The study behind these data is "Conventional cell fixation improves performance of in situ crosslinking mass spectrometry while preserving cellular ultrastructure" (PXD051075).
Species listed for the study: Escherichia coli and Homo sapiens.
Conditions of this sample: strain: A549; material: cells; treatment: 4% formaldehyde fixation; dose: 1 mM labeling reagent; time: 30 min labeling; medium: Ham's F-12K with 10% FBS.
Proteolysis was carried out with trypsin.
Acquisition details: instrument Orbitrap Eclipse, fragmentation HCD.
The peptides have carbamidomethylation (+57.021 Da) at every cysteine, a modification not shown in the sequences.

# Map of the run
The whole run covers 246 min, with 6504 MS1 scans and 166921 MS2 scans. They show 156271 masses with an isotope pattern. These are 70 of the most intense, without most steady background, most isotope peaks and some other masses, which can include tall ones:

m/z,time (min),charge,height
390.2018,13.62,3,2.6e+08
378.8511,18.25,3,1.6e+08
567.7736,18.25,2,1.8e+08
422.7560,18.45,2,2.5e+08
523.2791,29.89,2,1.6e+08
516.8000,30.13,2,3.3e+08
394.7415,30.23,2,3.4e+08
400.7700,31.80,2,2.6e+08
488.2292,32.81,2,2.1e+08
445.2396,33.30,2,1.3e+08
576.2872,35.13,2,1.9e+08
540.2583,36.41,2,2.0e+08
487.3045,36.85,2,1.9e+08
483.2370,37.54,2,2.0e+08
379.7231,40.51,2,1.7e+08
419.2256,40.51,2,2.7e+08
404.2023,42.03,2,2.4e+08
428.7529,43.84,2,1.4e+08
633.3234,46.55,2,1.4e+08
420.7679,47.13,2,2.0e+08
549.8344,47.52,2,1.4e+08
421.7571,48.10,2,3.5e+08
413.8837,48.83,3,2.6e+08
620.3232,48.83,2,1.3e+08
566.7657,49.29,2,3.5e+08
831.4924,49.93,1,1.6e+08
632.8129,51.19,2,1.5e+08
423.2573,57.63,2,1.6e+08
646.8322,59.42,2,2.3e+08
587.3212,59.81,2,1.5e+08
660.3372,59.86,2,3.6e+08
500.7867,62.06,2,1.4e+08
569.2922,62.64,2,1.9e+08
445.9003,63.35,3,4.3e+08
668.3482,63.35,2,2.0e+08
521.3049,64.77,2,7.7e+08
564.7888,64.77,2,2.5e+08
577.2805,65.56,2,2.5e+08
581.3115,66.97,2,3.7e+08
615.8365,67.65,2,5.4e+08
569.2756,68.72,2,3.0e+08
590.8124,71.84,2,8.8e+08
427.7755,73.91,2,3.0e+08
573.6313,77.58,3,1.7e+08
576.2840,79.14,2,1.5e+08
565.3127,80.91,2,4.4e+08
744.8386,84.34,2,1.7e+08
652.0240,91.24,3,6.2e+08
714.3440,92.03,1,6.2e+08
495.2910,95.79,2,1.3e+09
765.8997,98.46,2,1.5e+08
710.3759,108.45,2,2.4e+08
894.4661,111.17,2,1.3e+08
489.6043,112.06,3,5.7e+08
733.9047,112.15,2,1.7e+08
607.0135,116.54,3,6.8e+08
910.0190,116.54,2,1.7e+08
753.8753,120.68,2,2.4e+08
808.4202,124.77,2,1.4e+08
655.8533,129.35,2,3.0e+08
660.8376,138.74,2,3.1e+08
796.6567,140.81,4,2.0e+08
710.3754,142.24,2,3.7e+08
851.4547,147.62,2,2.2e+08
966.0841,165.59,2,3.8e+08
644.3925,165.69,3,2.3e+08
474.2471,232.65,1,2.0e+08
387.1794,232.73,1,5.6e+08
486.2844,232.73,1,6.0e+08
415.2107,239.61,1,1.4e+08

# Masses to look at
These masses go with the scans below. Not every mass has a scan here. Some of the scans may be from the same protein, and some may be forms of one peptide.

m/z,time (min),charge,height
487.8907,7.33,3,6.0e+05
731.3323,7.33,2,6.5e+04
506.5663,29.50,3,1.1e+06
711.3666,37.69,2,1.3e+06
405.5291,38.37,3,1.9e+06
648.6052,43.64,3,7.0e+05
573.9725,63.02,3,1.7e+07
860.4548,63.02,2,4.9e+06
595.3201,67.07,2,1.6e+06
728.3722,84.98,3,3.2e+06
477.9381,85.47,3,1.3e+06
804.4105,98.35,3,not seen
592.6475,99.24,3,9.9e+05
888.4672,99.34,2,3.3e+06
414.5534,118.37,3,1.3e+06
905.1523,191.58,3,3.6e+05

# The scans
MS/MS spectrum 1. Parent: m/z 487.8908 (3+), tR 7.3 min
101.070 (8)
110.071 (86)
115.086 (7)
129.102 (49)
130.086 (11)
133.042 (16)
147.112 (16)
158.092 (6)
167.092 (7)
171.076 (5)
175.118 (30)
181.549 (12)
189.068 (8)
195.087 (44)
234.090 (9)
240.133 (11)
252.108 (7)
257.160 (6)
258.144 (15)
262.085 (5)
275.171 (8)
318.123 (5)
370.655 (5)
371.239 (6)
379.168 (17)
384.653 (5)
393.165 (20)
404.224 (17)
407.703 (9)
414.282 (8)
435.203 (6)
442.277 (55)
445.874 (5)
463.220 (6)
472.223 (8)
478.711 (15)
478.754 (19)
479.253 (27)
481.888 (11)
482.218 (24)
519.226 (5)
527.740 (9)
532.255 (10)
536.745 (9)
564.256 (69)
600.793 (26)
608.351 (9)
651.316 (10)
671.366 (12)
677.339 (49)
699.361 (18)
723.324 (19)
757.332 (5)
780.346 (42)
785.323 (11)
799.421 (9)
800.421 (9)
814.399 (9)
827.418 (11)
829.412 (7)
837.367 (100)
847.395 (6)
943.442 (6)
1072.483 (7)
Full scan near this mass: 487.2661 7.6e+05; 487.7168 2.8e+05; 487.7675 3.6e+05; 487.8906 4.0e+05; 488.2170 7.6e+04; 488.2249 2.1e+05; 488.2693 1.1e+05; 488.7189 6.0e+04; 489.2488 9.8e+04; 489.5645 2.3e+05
Possible identities:
#1 CTKEEHLCTQR - 99%
Protein: Isoform 2 of Tropomyosin alpha-3 chain (TPM3, P06753-2)
Peaks accounted for:
| m/z | ion |
|---|---|
| 101.07 | immonium Q |
| 110.07 | immonium H |
| 133.04 | a1 |
| 158.09 | y1-NH3 |
| 175.12 | y1 |
| 234.09 | a2 |
| 240.13 | internal KE-H2O |
| 258.14 | internal KE |
| 262.09 | b2 |
| 384.65 | b6-NH3++ |
| 393.17 | b6++ |
| 404.22 | y3 |
| 407.70 | y6++ |
| 463.22 | y7-H2O++ |
| 472.22 | y7++ |
| 481.89 | p-H2O+++ |
| 482.22 | p-NH3+++ |
| 519.23 | b4 |
| 527.74 | y8-H2O++ |
| 536.75 | y8++ |
| 564.26 | y4 |
| 600.79 | y9++ |
| 651.32 | y10++ |
| 677.34 | y5 |
| 757.33 | a6 |
| 785.32 | b6 |
| 814.40 | y6 |
| 943.44 | y7 |
| 1072.48 | y8 |
Likely interfering peptide: RTIAPCQK (2+, m/z 487.27): y1 147.11, y2 275.17, b3 371.24, y3 435.20, b4 442.28, y4 532.26, b6 699.36, b7 827.42

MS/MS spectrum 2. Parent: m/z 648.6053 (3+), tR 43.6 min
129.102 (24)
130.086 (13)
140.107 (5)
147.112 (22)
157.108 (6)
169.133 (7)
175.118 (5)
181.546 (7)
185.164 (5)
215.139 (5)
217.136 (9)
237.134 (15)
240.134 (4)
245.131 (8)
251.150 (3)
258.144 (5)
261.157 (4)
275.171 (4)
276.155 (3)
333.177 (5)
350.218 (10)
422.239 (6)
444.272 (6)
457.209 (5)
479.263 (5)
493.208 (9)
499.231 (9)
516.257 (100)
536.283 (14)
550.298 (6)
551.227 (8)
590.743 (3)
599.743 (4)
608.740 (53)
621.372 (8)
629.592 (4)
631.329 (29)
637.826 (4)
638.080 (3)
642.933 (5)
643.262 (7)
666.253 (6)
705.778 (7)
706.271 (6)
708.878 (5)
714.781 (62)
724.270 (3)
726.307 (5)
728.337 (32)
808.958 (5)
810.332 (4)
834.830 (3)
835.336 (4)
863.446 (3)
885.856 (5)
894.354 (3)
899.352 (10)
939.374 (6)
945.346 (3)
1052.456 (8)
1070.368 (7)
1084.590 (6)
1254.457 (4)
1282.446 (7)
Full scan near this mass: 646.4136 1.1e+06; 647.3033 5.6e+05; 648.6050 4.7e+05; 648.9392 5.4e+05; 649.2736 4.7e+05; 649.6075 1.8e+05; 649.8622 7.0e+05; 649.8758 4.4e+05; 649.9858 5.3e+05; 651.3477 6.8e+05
Possible identities:
#1 RPFDPN[Deamidated]DRCYECGEK - 99%
Protein: Serine/arginine-rich splicing factor 7 (SRSF7, Q16629)
Peaks accounted for:
| m/z | ion |
|---|---|
| 129.10 | y1-H2O |
| 130.09 | y1-NH3 |
| 147.11 | y1 |
| 237.13 | b2-NH3 |
| 258.14 | y2-H2O |
| 276.16 | y2 |
| 333.18 | y3 |
| 457.21 | internal PFDP |
| 493.21 | y4 |
| 499.23 | b4-NH3 |
| 516.26 | b4 |
| 551.23 | y8++ |
| 608.74 | y9++ |
| 642.93 | p-NH3+++ |
| 643.26 | p-NH3+++ M+1 |
| 666.25 | y10++ |
| 705.78 | y11-H2O++ |
| 706.27 | y11-NH3++ |
| 714.78 | y11++ |
| 726.31 | b11++ |
| 728.34 | b6 |
| 834.83 | b13++ |
| 835.34 | b13++ M+1 |
| 894.35 | y14++ |
| 899.35 | b14++ |
| 945.35 | y7 |

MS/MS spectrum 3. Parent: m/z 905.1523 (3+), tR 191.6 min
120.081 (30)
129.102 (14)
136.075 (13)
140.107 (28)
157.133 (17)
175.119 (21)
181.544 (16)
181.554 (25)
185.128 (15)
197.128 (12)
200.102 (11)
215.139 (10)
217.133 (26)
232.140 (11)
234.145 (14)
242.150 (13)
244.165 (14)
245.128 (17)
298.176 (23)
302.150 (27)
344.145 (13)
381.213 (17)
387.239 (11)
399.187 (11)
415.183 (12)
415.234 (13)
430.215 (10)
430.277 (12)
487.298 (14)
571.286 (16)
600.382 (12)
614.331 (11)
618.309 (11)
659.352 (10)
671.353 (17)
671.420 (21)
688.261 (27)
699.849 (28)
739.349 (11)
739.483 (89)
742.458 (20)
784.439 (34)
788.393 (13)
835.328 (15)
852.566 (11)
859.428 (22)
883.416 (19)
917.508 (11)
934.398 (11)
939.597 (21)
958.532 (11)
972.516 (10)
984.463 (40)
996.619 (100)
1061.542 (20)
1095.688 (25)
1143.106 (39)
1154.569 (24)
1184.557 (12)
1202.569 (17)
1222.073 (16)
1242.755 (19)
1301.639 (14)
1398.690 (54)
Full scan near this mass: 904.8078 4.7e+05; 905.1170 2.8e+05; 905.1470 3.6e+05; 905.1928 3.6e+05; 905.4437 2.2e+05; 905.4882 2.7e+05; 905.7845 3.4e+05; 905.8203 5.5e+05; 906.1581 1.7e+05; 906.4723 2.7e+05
Possible identities:
#1 VMAQALGIPATECEFVGSLPVIVVGR - 99%
Protein: Lysophospholipid acyltransferase LPCAT4 (LPCAT4, Q643R3)
Peaks accounted for:
| m/z | ion |
|---|---|
| 120.08 | immonium F |
| 175.12 | y1 |
| 232.14 | y2 |
| 242.15 | internal ALG |
| 298.18 | internal SLP |
| 302.15 | b3 |
| 399.19 | internal PATE |
| 430.22 | b4 |
| 430.28 | y4 |
| 614.33 | b6 |
| 671.35 | b7 |
| 688.26 | internal PATECE |
| 739.48 | y7 |
| 784.44 | b8 |
| 852.57 | y8 |
| 939.60 | y9 |
| 996.62 | y10 |
| 1095.69 | y11 |
| 1242.76 | y12 |

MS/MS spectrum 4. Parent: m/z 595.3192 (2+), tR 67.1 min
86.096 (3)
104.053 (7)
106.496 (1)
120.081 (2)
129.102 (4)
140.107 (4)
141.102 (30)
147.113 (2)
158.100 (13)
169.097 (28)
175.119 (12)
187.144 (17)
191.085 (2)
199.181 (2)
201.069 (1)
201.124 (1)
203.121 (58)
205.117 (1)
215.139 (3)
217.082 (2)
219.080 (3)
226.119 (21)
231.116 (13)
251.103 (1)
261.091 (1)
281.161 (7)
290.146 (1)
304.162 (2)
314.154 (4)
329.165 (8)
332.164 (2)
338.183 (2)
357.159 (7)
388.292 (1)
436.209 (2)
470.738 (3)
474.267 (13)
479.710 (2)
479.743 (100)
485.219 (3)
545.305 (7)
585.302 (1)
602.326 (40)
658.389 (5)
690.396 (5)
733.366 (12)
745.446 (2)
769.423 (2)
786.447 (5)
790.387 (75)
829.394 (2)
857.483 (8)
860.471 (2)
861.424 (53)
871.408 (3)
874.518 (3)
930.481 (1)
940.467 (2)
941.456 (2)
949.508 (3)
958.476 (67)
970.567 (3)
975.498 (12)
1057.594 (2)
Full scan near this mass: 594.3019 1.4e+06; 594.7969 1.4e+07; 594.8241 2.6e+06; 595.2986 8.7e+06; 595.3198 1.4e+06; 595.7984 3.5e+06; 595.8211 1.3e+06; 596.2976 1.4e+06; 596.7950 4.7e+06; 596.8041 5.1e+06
Possible identities:
#1 TIDDLEDKLK - 99%
Protein: Isoform 2 of Tropomyosin alpha-3 chain (TPM3, P06753-2)
Peaks accounted for:
| m/z | ion |
|---|---|
| 86.10 | immonium L/I |
| 129.10 | y1-H2O |
| 147.11 | y1 |
| 187.14 | a2 |
| 215.14 | b2 |
| 388.29 | y3 |
| 479.74 | y8-NH3++ |
| 745.45 | y6 |
| 860.47 | y7 |
| 958.48 | y8-NH3 |
| 975.50 | y8 |
Likely interfering peptide: MVPAGMGAGLER (2+, m/z 594.80): y1 175.12, b2 231.12, y2 304.16, y4 474.27, y5 545.31, y6 602.33, y7 733.37, y8 790.39, y9 861.42

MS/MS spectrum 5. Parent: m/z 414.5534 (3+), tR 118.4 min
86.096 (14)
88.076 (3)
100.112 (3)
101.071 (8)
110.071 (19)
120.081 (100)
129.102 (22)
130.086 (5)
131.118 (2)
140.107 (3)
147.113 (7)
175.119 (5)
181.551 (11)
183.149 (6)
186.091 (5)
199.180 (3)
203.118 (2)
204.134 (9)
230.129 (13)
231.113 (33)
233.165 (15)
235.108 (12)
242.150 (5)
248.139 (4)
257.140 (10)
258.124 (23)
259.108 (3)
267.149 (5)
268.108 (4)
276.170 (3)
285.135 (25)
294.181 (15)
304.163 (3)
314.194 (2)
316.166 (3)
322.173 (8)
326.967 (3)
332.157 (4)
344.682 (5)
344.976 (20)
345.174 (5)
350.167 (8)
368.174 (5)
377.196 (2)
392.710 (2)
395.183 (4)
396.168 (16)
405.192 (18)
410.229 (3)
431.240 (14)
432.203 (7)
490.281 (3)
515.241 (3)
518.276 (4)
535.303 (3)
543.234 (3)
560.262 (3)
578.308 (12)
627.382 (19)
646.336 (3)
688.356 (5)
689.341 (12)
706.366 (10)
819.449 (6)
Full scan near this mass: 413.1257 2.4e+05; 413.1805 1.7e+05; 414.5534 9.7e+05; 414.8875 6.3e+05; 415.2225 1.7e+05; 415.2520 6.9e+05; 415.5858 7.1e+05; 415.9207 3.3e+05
Possible identities:
#1 QFFLQFHFK - 99%
Protein: Splicing factor 3A subunit 2 (SF3A2, Q15428)
Peaks accounted for:
| m/z | ion |
|---|---|
| 86.10 | immonium L/I |
| 101.07 | a1 |
| 110.07 | immonium H |
| 120.08 | immonium F |
| 129.10 | y1-H2O |
| 130.09 | y1-NH3 |
| 147.11 | y1 |
| 242.15 | internal LQ |
| 248.14 | a2 |
| 257.14 | internal FH-CO |
| 258.12 | b2-H2O |
| 259.11 | b2-NH3 |
| 276.17 | y2-H2O |
| 285.14 | internal FH |
| 294.18 | y2 |
| 345.17 | y5-NH3++ |
| 405.19 | b3-H2O |
| 410.23 | y6++ |
| 431.24 | y3 |
| 432.20 | internal FHF |
| 518.28 | b4-H2O |
| 560.26 | internal QFHF |
| 578.31 | y4 |
| 646.34 | b5-H2O |
| 689.34 | y5-NH3 |
| 706.37 | y5 |
| 819.45 | y6 |

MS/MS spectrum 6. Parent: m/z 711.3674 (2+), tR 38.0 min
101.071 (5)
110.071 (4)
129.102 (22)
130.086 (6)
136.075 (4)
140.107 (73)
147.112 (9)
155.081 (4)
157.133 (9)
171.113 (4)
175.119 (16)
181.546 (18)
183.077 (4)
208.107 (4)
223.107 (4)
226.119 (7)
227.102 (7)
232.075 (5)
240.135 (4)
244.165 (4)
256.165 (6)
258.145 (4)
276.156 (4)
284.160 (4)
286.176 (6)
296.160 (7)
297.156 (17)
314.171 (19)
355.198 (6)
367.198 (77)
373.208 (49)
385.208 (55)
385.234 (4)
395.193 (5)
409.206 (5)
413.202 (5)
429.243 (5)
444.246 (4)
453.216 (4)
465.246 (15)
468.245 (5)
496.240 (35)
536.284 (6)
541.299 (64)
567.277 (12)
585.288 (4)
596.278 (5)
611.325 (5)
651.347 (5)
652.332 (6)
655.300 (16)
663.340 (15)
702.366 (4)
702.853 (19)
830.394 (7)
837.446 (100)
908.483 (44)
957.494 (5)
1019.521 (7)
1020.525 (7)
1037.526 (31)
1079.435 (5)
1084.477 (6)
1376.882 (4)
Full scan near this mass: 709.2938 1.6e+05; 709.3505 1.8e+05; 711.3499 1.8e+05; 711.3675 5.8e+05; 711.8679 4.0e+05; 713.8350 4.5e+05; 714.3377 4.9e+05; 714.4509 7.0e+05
Possible identities:
#1 EAK[Propionyl]EAPAQPAPEK - 90%
Protein: Splicing factor 3A subunit 2 (SF3A2, Q15428)
Peaks accounted for:
| m/z | ion |
|---|---|
| 101.07 | immonium Q |
| 129.10 | y1-H2O |
| 130.09 | y1-NH3 |
| 147.11 | y1 |
| 183.08 | b2-H2O |
| 226.12 | internal QP |
| 227.10 | internal PE |
| 240.14 | internal APA |
| 256.17 | internal AK[Propionyl] |
| 258.15 | y2-H2O |
| 276.16 | y2 |
| 286.18 | internal K[Propionyl]E-CO |
| 296.16 | internal K[Propionyl]E-H2O |
| 297.16 | internal PAQ |
| 314.17 | internal K[Propionyl]E |
| 355.20 | y3-H2O |
| 367.20 | b3-H2O |
| 373.21 | y3 |
| 385.21 | b3 |
| 395.19 | internal PAPE |
| 444.25 | y4 |
| 465.25 | internal PAQPA |
| 496.24 | b4-H2O |
| 541.30 | y5 |
| 567.28 | b5-H2O |
| 585.29 | b5 |
| 611.33 | y11++ |
| 651.35 | y6-H2O |
| 652.33 | y6-NH3 |
| 702.37 | p-H2O++ |
| 702.85 | p-NH3++ |
| 837.45 | y8 |
| 908.48 | y9 |
| 1019.52 | y10-H2O |
| 1020.53 | y10-H2O M+1 |
| 1037.53 | y10 |

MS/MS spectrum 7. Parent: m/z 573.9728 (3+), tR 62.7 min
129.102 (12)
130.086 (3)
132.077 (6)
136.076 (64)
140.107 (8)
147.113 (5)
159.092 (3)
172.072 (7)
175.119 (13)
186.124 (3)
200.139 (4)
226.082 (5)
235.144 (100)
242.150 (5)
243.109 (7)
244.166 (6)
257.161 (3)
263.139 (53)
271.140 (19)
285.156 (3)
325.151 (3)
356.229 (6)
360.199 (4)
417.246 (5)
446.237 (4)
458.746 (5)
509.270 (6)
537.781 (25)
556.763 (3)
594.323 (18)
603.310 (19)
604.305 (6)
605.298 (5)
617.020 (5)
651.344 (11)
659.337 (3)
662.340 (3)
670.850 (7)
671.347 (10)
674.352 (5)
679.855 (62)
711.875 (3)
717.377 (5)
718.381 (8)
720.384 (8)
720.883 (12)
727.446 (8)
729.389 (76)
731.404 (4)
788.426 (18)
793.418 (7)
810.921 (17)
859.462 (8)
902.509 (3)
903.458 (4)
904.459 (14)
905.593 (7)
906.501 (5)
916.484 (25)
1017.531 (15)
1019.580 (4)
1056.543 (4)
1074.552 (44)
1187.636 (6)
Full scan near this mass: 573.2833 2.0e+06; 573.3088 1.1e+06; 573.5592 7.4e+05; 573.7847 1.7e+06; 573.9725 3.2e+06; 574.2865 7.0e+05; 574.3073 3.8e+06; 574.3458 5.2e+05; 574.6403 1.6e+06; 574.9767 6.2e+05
Possible identities:
#1 VYVGNLGTGAGKGELER - 99%
Protein: Serine/arginine-rich splicing factor 7 (SRSF7, Q16629)
Peaks accounted for:
| m/z | ion |
|---|---|
| 136.08 | immonium Y |
| 172.07 | internal GN |
| 175.12 | y1 |
| 186.12 | internal GK |
| 235.14 | a2 |
| 257.16 | internal AGK |
| 263.14 | b2 |
| 271.14 | internal VGN |
| 285.16 | internal GNL |
| 417.25 | y3 |
| 458.75 | y9++ |
| 509.27 | y10++ |
| 537.78 | y11++ |
| 594.32 | y12++ |
| 603.31 | y5 |
| 651.34 | y13++ |
| 670.85 | y14-H2O++ |
| 671.35 | y14-NH3++ |
| 679.86 | y14++ |
| 720.38 | y15-H2O++ |
| 720.88 | y15-NH3++ |
| 729.39 | y15++ |
| 731.40 | y6 |
| 788.43 | y7 |
| 810.92 | y16++ |
| 859.46 | y8 |
| 916.48 | y9 |
| 1017.53 | y10 |
| 1056.54 | y11-H2O |
| 1074.55 | y11 |
| 1187.64 | y12 |

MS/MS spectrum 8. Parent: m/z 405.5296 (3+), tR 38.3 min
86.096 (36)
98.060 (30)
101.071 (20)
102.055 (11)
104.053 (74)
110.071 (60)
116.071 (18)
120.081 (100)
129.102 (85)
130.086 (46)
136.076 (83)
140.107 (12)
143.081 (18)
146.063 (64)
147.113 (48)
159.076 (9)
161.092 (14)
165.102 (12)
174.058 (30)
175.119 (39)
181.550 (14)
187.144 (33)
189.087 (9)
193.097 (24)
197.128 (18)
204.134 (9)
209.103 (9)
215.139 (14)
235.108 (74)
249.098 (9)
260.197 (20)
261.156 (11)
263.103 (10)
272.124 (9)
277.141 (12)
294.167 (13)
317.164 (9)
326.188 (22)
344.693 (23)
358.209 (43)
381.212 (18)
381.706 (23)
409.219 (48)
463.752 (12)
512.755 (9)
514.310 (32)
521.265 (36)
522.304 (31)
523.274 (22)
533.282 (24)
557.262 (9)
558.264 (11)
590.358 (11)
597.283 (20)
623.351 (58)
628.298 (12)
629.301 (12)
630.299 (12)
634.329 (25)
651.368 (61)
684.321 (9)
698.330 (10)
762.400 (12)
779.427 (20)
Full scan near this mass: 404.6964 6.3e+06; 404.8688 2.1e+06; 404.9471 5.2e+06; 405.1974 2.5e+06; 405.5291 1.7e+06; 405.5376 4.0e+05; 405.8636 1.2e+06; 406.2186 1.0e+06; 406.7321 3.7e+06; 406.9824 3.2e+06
Possible identities:
#1 [Acetyl]-MDFQHRPGGK - 99%
Protein: Splicing factor 3A subunit 2 (SF3A2, Q15428)
Peaks accounted for:
| m/z | ion |
|---|---|
| 101.07 | immonium Q |
| 104.05 | immonium M |
| 110.07 | immonium H |
| 120.08 | immonium F |
| 129.10 | y1-H2O |
| 130.09 | y1-NH3 |
| 146.06 | a1 |
| 147.11 | y1 |
| 174.06 | b1 |
| 204.13 | y2 |
| 235.11 | internal DF-CO |
| 261.16 | y3 |
| 263.10 | internal DF |
| 294.17 | internal HR |
| 326.19 | y6++ |
| 358.21 | y4 |
| 381.71 | y7-NH3++ |
| 463.75 | y8++ |
| 512.76 | y9-NH3++ |
| 514.31 | y5 |
| 521.27 | y9++ |
| 651.37 | y6 |
| 762.40 | y7-NH3 |
| 779.43 | y7 |

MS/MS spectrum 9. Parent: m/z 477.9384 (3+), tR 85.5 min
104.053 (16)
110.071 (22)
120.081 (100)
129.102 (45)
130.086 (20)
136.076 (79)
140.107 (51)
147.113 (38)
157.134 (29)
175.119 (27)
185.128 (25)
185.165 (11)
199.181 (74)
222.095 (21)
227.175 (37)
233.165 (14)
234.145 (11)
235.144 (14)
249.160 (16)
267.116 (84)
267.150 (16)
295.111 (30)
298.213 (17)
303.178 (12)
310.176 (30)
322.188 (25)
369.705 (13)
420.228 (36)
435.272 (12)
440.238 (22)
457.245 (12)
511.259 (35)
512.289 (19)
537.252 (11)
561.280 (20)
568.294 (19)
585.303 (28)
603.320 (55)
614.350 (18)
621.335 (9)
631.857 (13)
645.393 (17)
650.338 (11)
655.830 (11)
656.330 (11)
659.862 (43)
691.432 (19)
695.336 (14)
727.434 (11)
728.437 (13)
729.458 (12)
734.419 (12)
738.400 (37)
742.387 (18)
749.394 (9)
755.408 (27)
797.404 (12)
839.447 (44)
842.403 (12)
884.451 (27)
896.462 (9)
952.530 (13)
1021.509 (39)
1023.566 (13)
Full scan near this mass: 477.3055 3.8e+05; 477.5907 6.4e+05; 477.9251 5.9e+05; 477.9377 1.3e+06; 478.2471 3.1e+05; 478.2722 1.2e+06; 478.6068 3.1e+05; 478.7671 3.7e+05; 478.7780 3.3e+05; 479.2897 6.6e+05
Possible identities:
#1 ILK[Propionyl]HEGLGAFYK - 90%
Protein: Mitochondrial adenyl nucleotide antiporter SLC25A24 (SLC25A24, Q6NUK1)
Peaks accounted for:
| m/z | ion |
|---|---|
| 110.07 | immonium H |
| 120.08 | immonium F |
| 129.10 | y1-H2O |
| 130.09 | y1-NH3 |
| 136.08 | immonium Y |
| 147.11 | y1 |
| 199.18 | a2 |
| 227.18 | b2 |
| 298.21 | internal LK[Propionyl] |
| 310.18 | y2 |
| 322.19 | internal K[Propionyl]H |
| 435.27 | internal LK[Propionyl]H |
| 457.25 | y3 |
| 511.26 | y9++ |
| 585.30 | y5 |
| 603.32 | y10++ |
| 659.86 | y11++ |
| 734.42 | b6 |
| 755.41 | y7 |
| 884.45 | y8 |
| 1021.51 | y9 |

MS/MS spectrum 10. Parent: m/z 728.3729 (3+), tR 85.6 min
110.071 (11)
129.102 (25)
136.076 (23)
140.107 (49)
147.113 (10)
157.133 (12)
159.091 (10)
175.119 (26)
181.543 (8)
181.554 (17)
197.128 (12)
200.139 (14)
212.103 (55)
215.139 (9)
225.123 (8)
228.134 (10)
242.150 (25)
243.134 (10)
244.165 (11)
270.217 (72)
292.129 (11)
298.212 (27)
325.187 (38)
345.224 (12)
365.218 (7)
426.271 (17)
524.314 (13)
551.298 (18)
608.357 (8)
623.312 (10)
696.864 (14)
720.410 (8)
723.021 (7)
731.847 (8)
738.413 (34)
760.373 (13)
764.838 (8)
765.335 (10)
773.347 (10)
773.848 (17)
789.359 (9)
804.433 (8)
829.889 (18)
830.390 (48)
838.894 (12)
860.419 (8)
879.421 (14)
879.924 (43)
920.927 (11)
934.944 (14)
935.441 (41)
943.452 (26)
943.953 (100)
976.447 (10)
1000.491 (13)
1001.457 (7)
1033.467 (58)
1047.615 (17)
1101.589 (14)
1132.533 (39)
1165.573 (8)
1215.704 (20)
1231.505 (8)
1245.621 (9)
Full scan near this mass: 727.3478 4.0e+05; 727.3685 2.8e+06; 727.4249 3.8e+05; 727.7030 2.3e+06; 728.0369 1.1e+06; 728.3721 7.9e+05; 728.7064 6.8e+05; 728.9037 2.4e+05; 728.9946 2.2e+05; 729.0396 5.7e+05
Possible identities:
#1 K[Propionyl]IQVLQQQADDAEERAER - 40%
#2 something unlisted - 60%
Protein: Isoform 2 of Tropomyosin alpha-3 chain (TPM3, P06753-2) (or a close relative), if the peptide is right
Peaks accounted for:
| m/z | ion |
|---|---|
| 157.13 | a1 |
| 175.12 | y1 |
| 270.22 | a2 |
| 298.21 | b2 |
| 426.27 | b3 |
| 764.84 | y13-NH3++ |
| 765.34 | y13-NH3++ M+1 |
| 773.35 | y13++ |
| 773.85 | y13++ M+1 |
| 829.89 | y14++ |
| 860.42 | y7 |
| 879.42 | y15++ |
| 934.94 | y16-NH3++ |
| 943.45 | y16++ |

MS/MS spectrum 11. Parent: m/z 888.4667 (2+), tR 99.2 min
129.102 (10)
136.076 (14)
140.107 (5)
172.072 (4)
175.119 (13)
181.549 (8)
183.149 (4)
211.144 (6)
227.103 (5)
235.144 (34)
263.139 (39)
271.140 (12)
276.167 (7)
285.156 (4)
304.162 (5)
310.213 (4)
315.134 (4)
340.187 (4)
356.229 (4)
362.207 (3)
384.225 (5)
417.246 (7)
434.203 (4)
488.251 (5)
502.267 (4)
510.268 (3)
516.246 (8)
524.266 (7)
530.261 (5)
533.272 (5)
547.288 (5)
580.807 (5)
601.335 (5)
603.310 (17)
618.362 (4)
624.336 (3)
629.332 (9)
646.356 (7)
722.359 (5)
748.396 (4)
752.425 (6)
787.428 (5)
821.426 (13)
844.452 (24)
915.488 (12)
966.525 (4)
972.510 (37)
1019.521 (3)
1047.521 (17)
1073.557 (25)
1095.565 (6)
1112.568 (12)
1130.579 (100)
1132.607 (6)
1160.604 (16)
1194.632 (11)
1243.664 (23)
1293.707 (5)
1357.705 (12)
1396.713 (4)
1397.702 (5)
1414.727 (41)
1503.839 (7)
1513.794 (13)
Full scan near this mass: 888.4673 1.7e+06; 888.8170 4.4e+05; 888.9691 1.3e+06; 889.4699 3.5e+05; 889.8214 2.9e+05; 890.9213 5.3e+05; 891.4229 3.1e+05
Compared with scan 7, the neutral mass is about 56.02 Da heavier. The peaks in common include that scan's b2, y1, y3 and y5. Shifted by that mass: that scan's y6 to 787.43, y7 to 844.45, y8 to 915.49, y9 to 972.51, y10 to 1073.56.
Possible identities:
#1 VYVGNLGTGAGK[Propionyl]GELER - 90%
Protein: Serine/arginine-rich splicing factor 7 (SRSF7, Q16629)
Peaks accounted for:
| m/z | ion |
|---|---|
| 136.08 | immonium Y |
| 172.07 | internal GN |
| 175.12 | y1 |
| 235.14 | a2 |
| 263.14 | b2 |
| 271.14 | internal VGN |
| 285.16 | internal GNL |
| 304.16 | y2 |
| 362.21 | b3 |
| 384.23 | internal VGNL |
| 417.25 | y3 |
| 434.20 | internal YVGN |
| 516.25 | b5-NH3 |
| 533.27 | b5 |
| 603.31 | y5 |
| 618.36 | a6 |
| 629.33 | b6-NH3 |
| 646.36 | b6 |
| 748.40 | y15-H2O++ |
| 787.43 | y6 |
| 844.45 | y7 |
| 915.49 | y8 |
| 972.51 | y9 |
| 1073.56 | y10 |
| 1112.57 | y11-H2O |
| 1130.58 | y11 |
| 1243.66 | y12 |
| 1357.71 | y13 |
| 1396.71 | y14-H2O |
| 1397.70 | y14-NH3 |
| 1414.73 | y14 |
| 1513.79 | y15 |

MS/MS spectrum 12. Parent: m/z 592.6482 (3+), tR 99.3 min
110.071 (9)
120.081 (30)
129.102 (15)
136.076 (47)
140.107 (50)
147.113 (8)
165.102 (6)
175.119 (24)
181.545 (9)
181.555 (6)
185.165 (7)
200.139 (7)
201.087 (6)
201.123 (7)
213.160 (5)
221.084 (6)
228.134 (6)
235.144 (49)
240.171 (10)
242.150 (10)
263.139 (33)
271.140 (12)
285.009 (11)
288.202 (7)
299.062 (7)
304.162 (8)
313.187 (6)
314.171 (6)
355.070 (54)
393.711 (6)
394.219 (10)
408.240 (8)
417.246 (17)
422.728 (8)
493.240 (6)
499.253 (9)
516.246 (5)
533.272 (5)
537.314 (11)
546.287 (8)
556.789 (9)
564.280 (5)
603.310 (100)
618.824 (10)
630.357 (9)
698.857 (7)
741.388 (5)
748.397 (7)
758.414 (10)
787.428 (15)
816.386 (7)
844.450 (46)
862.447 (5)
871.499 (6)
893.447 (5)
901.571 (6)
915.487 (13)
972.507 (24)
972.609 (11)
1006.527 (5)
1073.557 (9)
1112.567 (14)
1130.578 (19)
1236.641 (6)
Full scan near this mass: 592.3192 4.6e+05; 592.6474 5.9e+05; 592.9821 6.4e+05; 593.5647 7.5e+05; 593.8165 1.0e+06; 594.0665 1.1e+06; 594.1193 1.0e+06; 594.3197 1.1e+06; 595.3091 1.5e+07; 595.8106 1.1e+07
The same neutral mass as scan 11, in a different charge state and at about the same time. The peaks in common include scan 11's y3, y5, y6, y7, y8, y9, y10 and y11.
Possible identities:
#1 VYVGNLGTGAGK[Propionyl]GELER - 90%
Protein: Serine/arginine-rich splicing factor 7 (SRSF7, Q16629)
Peaks accounted for:
| m/z | ion |
|---|---|
| 136.08 | immonium Y |
| 175.12 | y1 |
| 200.14 | internal NL-CO |
| 228.13 | internal NL |
| 235.14 | a2 |
| 242.15 | internal GK[Propionyl] |
| 263.14 | b2 |
| 271.14 | internal VGN |
| 304.16 | y2 |
| 313.19 | internal AGK[Propionyl] |
| 394.22 | y6++ |
| 417.25 | y3 |
| 422.73 | y7++ |
| 516.25 | b5-NH3 |
| 533.27 | b5 |
| 546.29 | y4 |
| 556.79 | y11-H2O++ |
| 603.31 | y5 |
| 698.86 | y14-H2O++ |
| 748.40 | y15-H2O++ |
| 787.43 | y6 |
| 844.45 | y7 |
| 915.49 | y8 |
| 972.51 | y9 |
| 1073.56 | y10 |
| 1112.57 | y11-H2O |
| 1130.58 | y11 |

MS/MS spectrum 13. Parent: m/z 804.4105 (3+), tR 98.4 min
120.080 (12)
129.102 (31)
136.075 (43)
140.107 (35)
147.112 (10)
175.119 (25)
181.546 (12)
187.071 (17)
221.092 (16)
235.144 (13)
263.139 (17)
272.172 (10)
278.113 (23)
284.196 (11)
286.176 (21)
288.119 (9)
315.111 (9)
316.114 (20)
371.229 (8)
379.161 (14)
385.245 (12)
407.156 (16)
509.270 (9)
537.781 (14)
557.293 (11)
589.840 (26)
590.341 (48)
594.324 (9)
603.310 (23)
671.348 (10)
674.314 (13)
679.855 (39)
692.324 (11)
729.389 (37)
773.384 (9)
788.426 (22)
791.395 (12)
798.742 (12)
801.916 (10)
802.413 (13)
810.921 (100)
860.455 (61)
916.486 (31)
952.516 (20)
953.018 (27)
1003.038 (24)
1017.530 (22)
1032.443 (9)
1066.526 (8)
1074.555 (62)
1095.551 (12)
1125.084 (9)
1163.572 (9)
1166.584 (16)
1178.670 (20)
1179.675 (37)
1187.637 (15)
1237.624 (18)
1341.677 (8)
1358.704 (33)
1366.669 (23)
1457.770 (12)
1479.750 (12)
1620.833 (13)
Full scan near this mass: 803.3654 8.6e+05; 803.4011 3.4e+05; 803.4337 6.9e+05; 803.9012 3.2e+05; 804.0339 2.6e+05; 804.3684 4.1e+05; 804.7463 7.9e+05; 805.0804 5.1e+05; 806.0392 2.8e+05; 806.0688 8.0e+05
Against scan 7, the neutral mass is about 691.31 Da heavier. Recurring here: scan 7's y10++, y11, y11++, y12, y12++, y14++, y15++ and y16++.
Possible identities:
#1 YGGETK[Propionyl]VYVGNLGTGAGKGELER - 90%
Protein: Serine/arginine-rich splicing factor 7 (SRSF7, Q16629)
Peaks accounted for:
| m/z | ion |
|---|---|
| 136.08 | immonium Y |
| 175.12 | y1 |
| 187.07 | internal GE |
| 221.09 | b2 |
| 235.14 | internal VY-CO |
| 263.14 | internal VY |
| 278.11 | b3 |
| 284.20 | internal K[Propionyl]V |
| 286.18 | internal TK[Propionyl] |
| 288.12 | internal GET |
| 379.16 | a4 |
| 385.25 | internal TK[Propionyl]V |
| 407.16 | b4 |
| 509.27 | y10++ |
| 537.78 | y11++ |
| 594.32 | y12++ |
| 603.31 | y5 |
| 674.31 | b6-H2O |
| 679.86 | y14++ |
| 692.32 | b6 |
| 729.39 | y15++ |
| 773.38 | b7-H2O |
| 788.43 | y7 |
| 791.40 | b7 |
| 798.74 | p-NH3+++ |
| 801.92 | y16-H2O++ |
| 802.41 | y16-NH3++ |
| 810.92 | y16++ |
| 860.46 | y17++ |
| 916.49 | y9 |
| 952.52 | y18++ |
| 953.02 | y18++ M+1 |
| 1003.04 | y19++ |
| 1017.53 | y10 |
| 1074.56 | y11 |
| 1187.64 | y12 |
| 1341.68 | y14-NH3 |
| 1358.70 | y14 |
| 1457.77 | y15 |
| 1620.83 | y16 |

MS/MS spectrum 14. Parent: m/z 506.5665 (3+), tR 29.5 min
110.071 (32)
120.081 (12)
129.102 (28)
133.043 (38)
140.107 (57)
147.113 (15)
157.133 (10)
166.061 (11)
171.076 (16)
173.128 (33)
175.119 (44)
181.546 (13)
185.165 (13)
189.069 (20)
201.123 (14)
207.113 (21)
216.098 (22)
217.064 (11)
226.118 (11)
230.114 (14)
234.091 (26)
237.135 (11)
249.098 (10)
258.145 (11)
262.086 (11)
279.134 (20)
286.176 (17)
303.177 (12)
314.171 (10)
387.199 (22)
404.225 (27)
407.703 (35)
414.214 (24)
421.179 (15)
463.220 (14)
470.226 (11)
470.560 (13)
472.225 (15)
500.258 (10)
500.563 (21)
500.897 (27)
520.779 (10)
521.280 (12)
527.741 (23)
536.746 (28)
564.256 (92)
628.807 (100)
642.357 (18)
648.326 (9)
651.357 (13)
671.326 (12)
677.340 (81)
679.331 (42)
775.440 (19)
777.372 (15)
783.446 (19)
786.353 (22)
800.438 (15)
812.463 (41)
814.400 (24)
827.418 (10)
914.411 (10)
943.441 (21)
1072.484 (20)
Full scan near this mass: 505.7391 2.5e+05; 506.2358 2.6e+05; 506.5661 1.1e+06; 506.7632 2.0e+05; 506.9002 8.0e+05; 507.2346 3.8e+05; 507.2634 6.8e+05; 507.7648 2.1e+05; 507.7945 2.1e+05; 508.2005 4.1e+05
Against scan 1, this peptide measures about 56.03 Da heavier. The peaks in common include that scan's y4, y5, y6, y6++, y7, y7++, y8 and y8++. Moved by the same mass, divided by the ion's charge: scan 1's b6++ to 421.18, y9++ to 628.81, y10++ to 679.33.
Possible identities:
#1 CTK[Propionyl]EEHLCTQR - 90%
Protein: Isoform 2 of Tropomyosin alpha-3 chain (TPM3, P06753-2)
Peaks accounted for:
| m/z | ion |
|---|---|
| 110.07 | immonium H |
| 133.04 | a1 |
| 175.12 | y1 |
| 230.11 | internal TQ |
| 234.09 | a2 |
| 262.09 | b2 |
| 286.18 | internal TK[Propionyl] |
| 303.18 | y2 |
| 314.17 | internal K[Propionyl]E |
| 387.20 | y3-NH3 |
| 404.23 | y3 |
| 407.70 | y6++ |
| 421.18 | b6++ |
| 463.22 | y7-H2O++ |
| 472.23 | y7++ |
| 500.56 | p-H2O+++ |
| 500.90 | p-H2O+++ M+1 |
| 527.74 | y8-H2O++ |
| 536.75 | y8++ |
| 564.26 | y4 |
| 628.81 | y9++ |
| 677.34 | y5 |
| 679.33 | y10++ |
| 814.40 | y6 |
| 943.44 | y7 |
| 1072.48 | y8 |

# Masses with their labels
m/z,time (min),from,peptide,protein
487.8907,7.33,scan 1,CTKEEHLCTQR,TPM3
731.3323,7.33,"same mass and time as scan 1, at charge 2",CTKEEHLCTQR,TPM3
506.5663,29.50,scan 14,CTK[Propionyl]EEHLCTQR,TPM3
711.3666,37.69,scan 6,EAK[Propionyl]EAPAQPAPEK,SF3A2
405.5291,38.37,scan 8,[Acetyl]-MDFQHRPGGK,SF3A2
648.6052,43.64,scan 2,RPFDPN[Deamidated]DRCYECGEK,SRSF7
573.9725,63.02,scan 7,VYVGNLGTGAGKGELER,SRSF7
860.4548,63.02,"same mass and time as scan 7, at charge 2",VYVGNLGTGAGKGELER,SRSF7
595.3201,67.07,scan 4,TIDDLEDKLK,TPM3
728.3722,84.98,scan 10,K[Propionyl]IQVLQQQADDAEERAER (only a guess),"TPM3 (or a close relative), if the peptide is right"
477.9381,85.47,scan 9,ILK[Propionyl]HEGLGAFYK,SLC25A24
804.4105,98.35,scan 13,YGGETK[Propionyl]VYVGNLGTGAGKGELER,SRSF7
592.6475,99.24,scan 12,VYVGNLGTGAGK[Propionyl]GELER,SRSF7
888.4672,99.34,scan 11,VYVGNLGTGAGK[Propionyl]GELER,SRSF7
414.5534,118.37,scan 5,QFFLQFHFK,SF3A2
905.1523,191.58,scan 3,VMAQALGIPATECEFVGSLPVIVVGR,LPCAT4

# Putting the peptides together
- Scans 1, 4 and 14: 2 peptides of Isoform 2 of Tropomyosin alpha-3 chain (TPM3, P06753-2). These scans cover residues 216-236 of its 248 residues. Scan 10 may belong here too.
- Scans 2, 7, 11, 12 and 13: 3 peptides of Serine/arginine-rich splicing factor 7 (SRSF7, Q16629). These scans cover residues 7-29 and 98-112 of its 238 residues.
- Scans 5, 6 and 8: 3 peptides of Splicing factor 3A subunit 2 (SF3A2, Q15428). These scans cover residues 1-10, 89-101 and 205-213 of its 464 residues.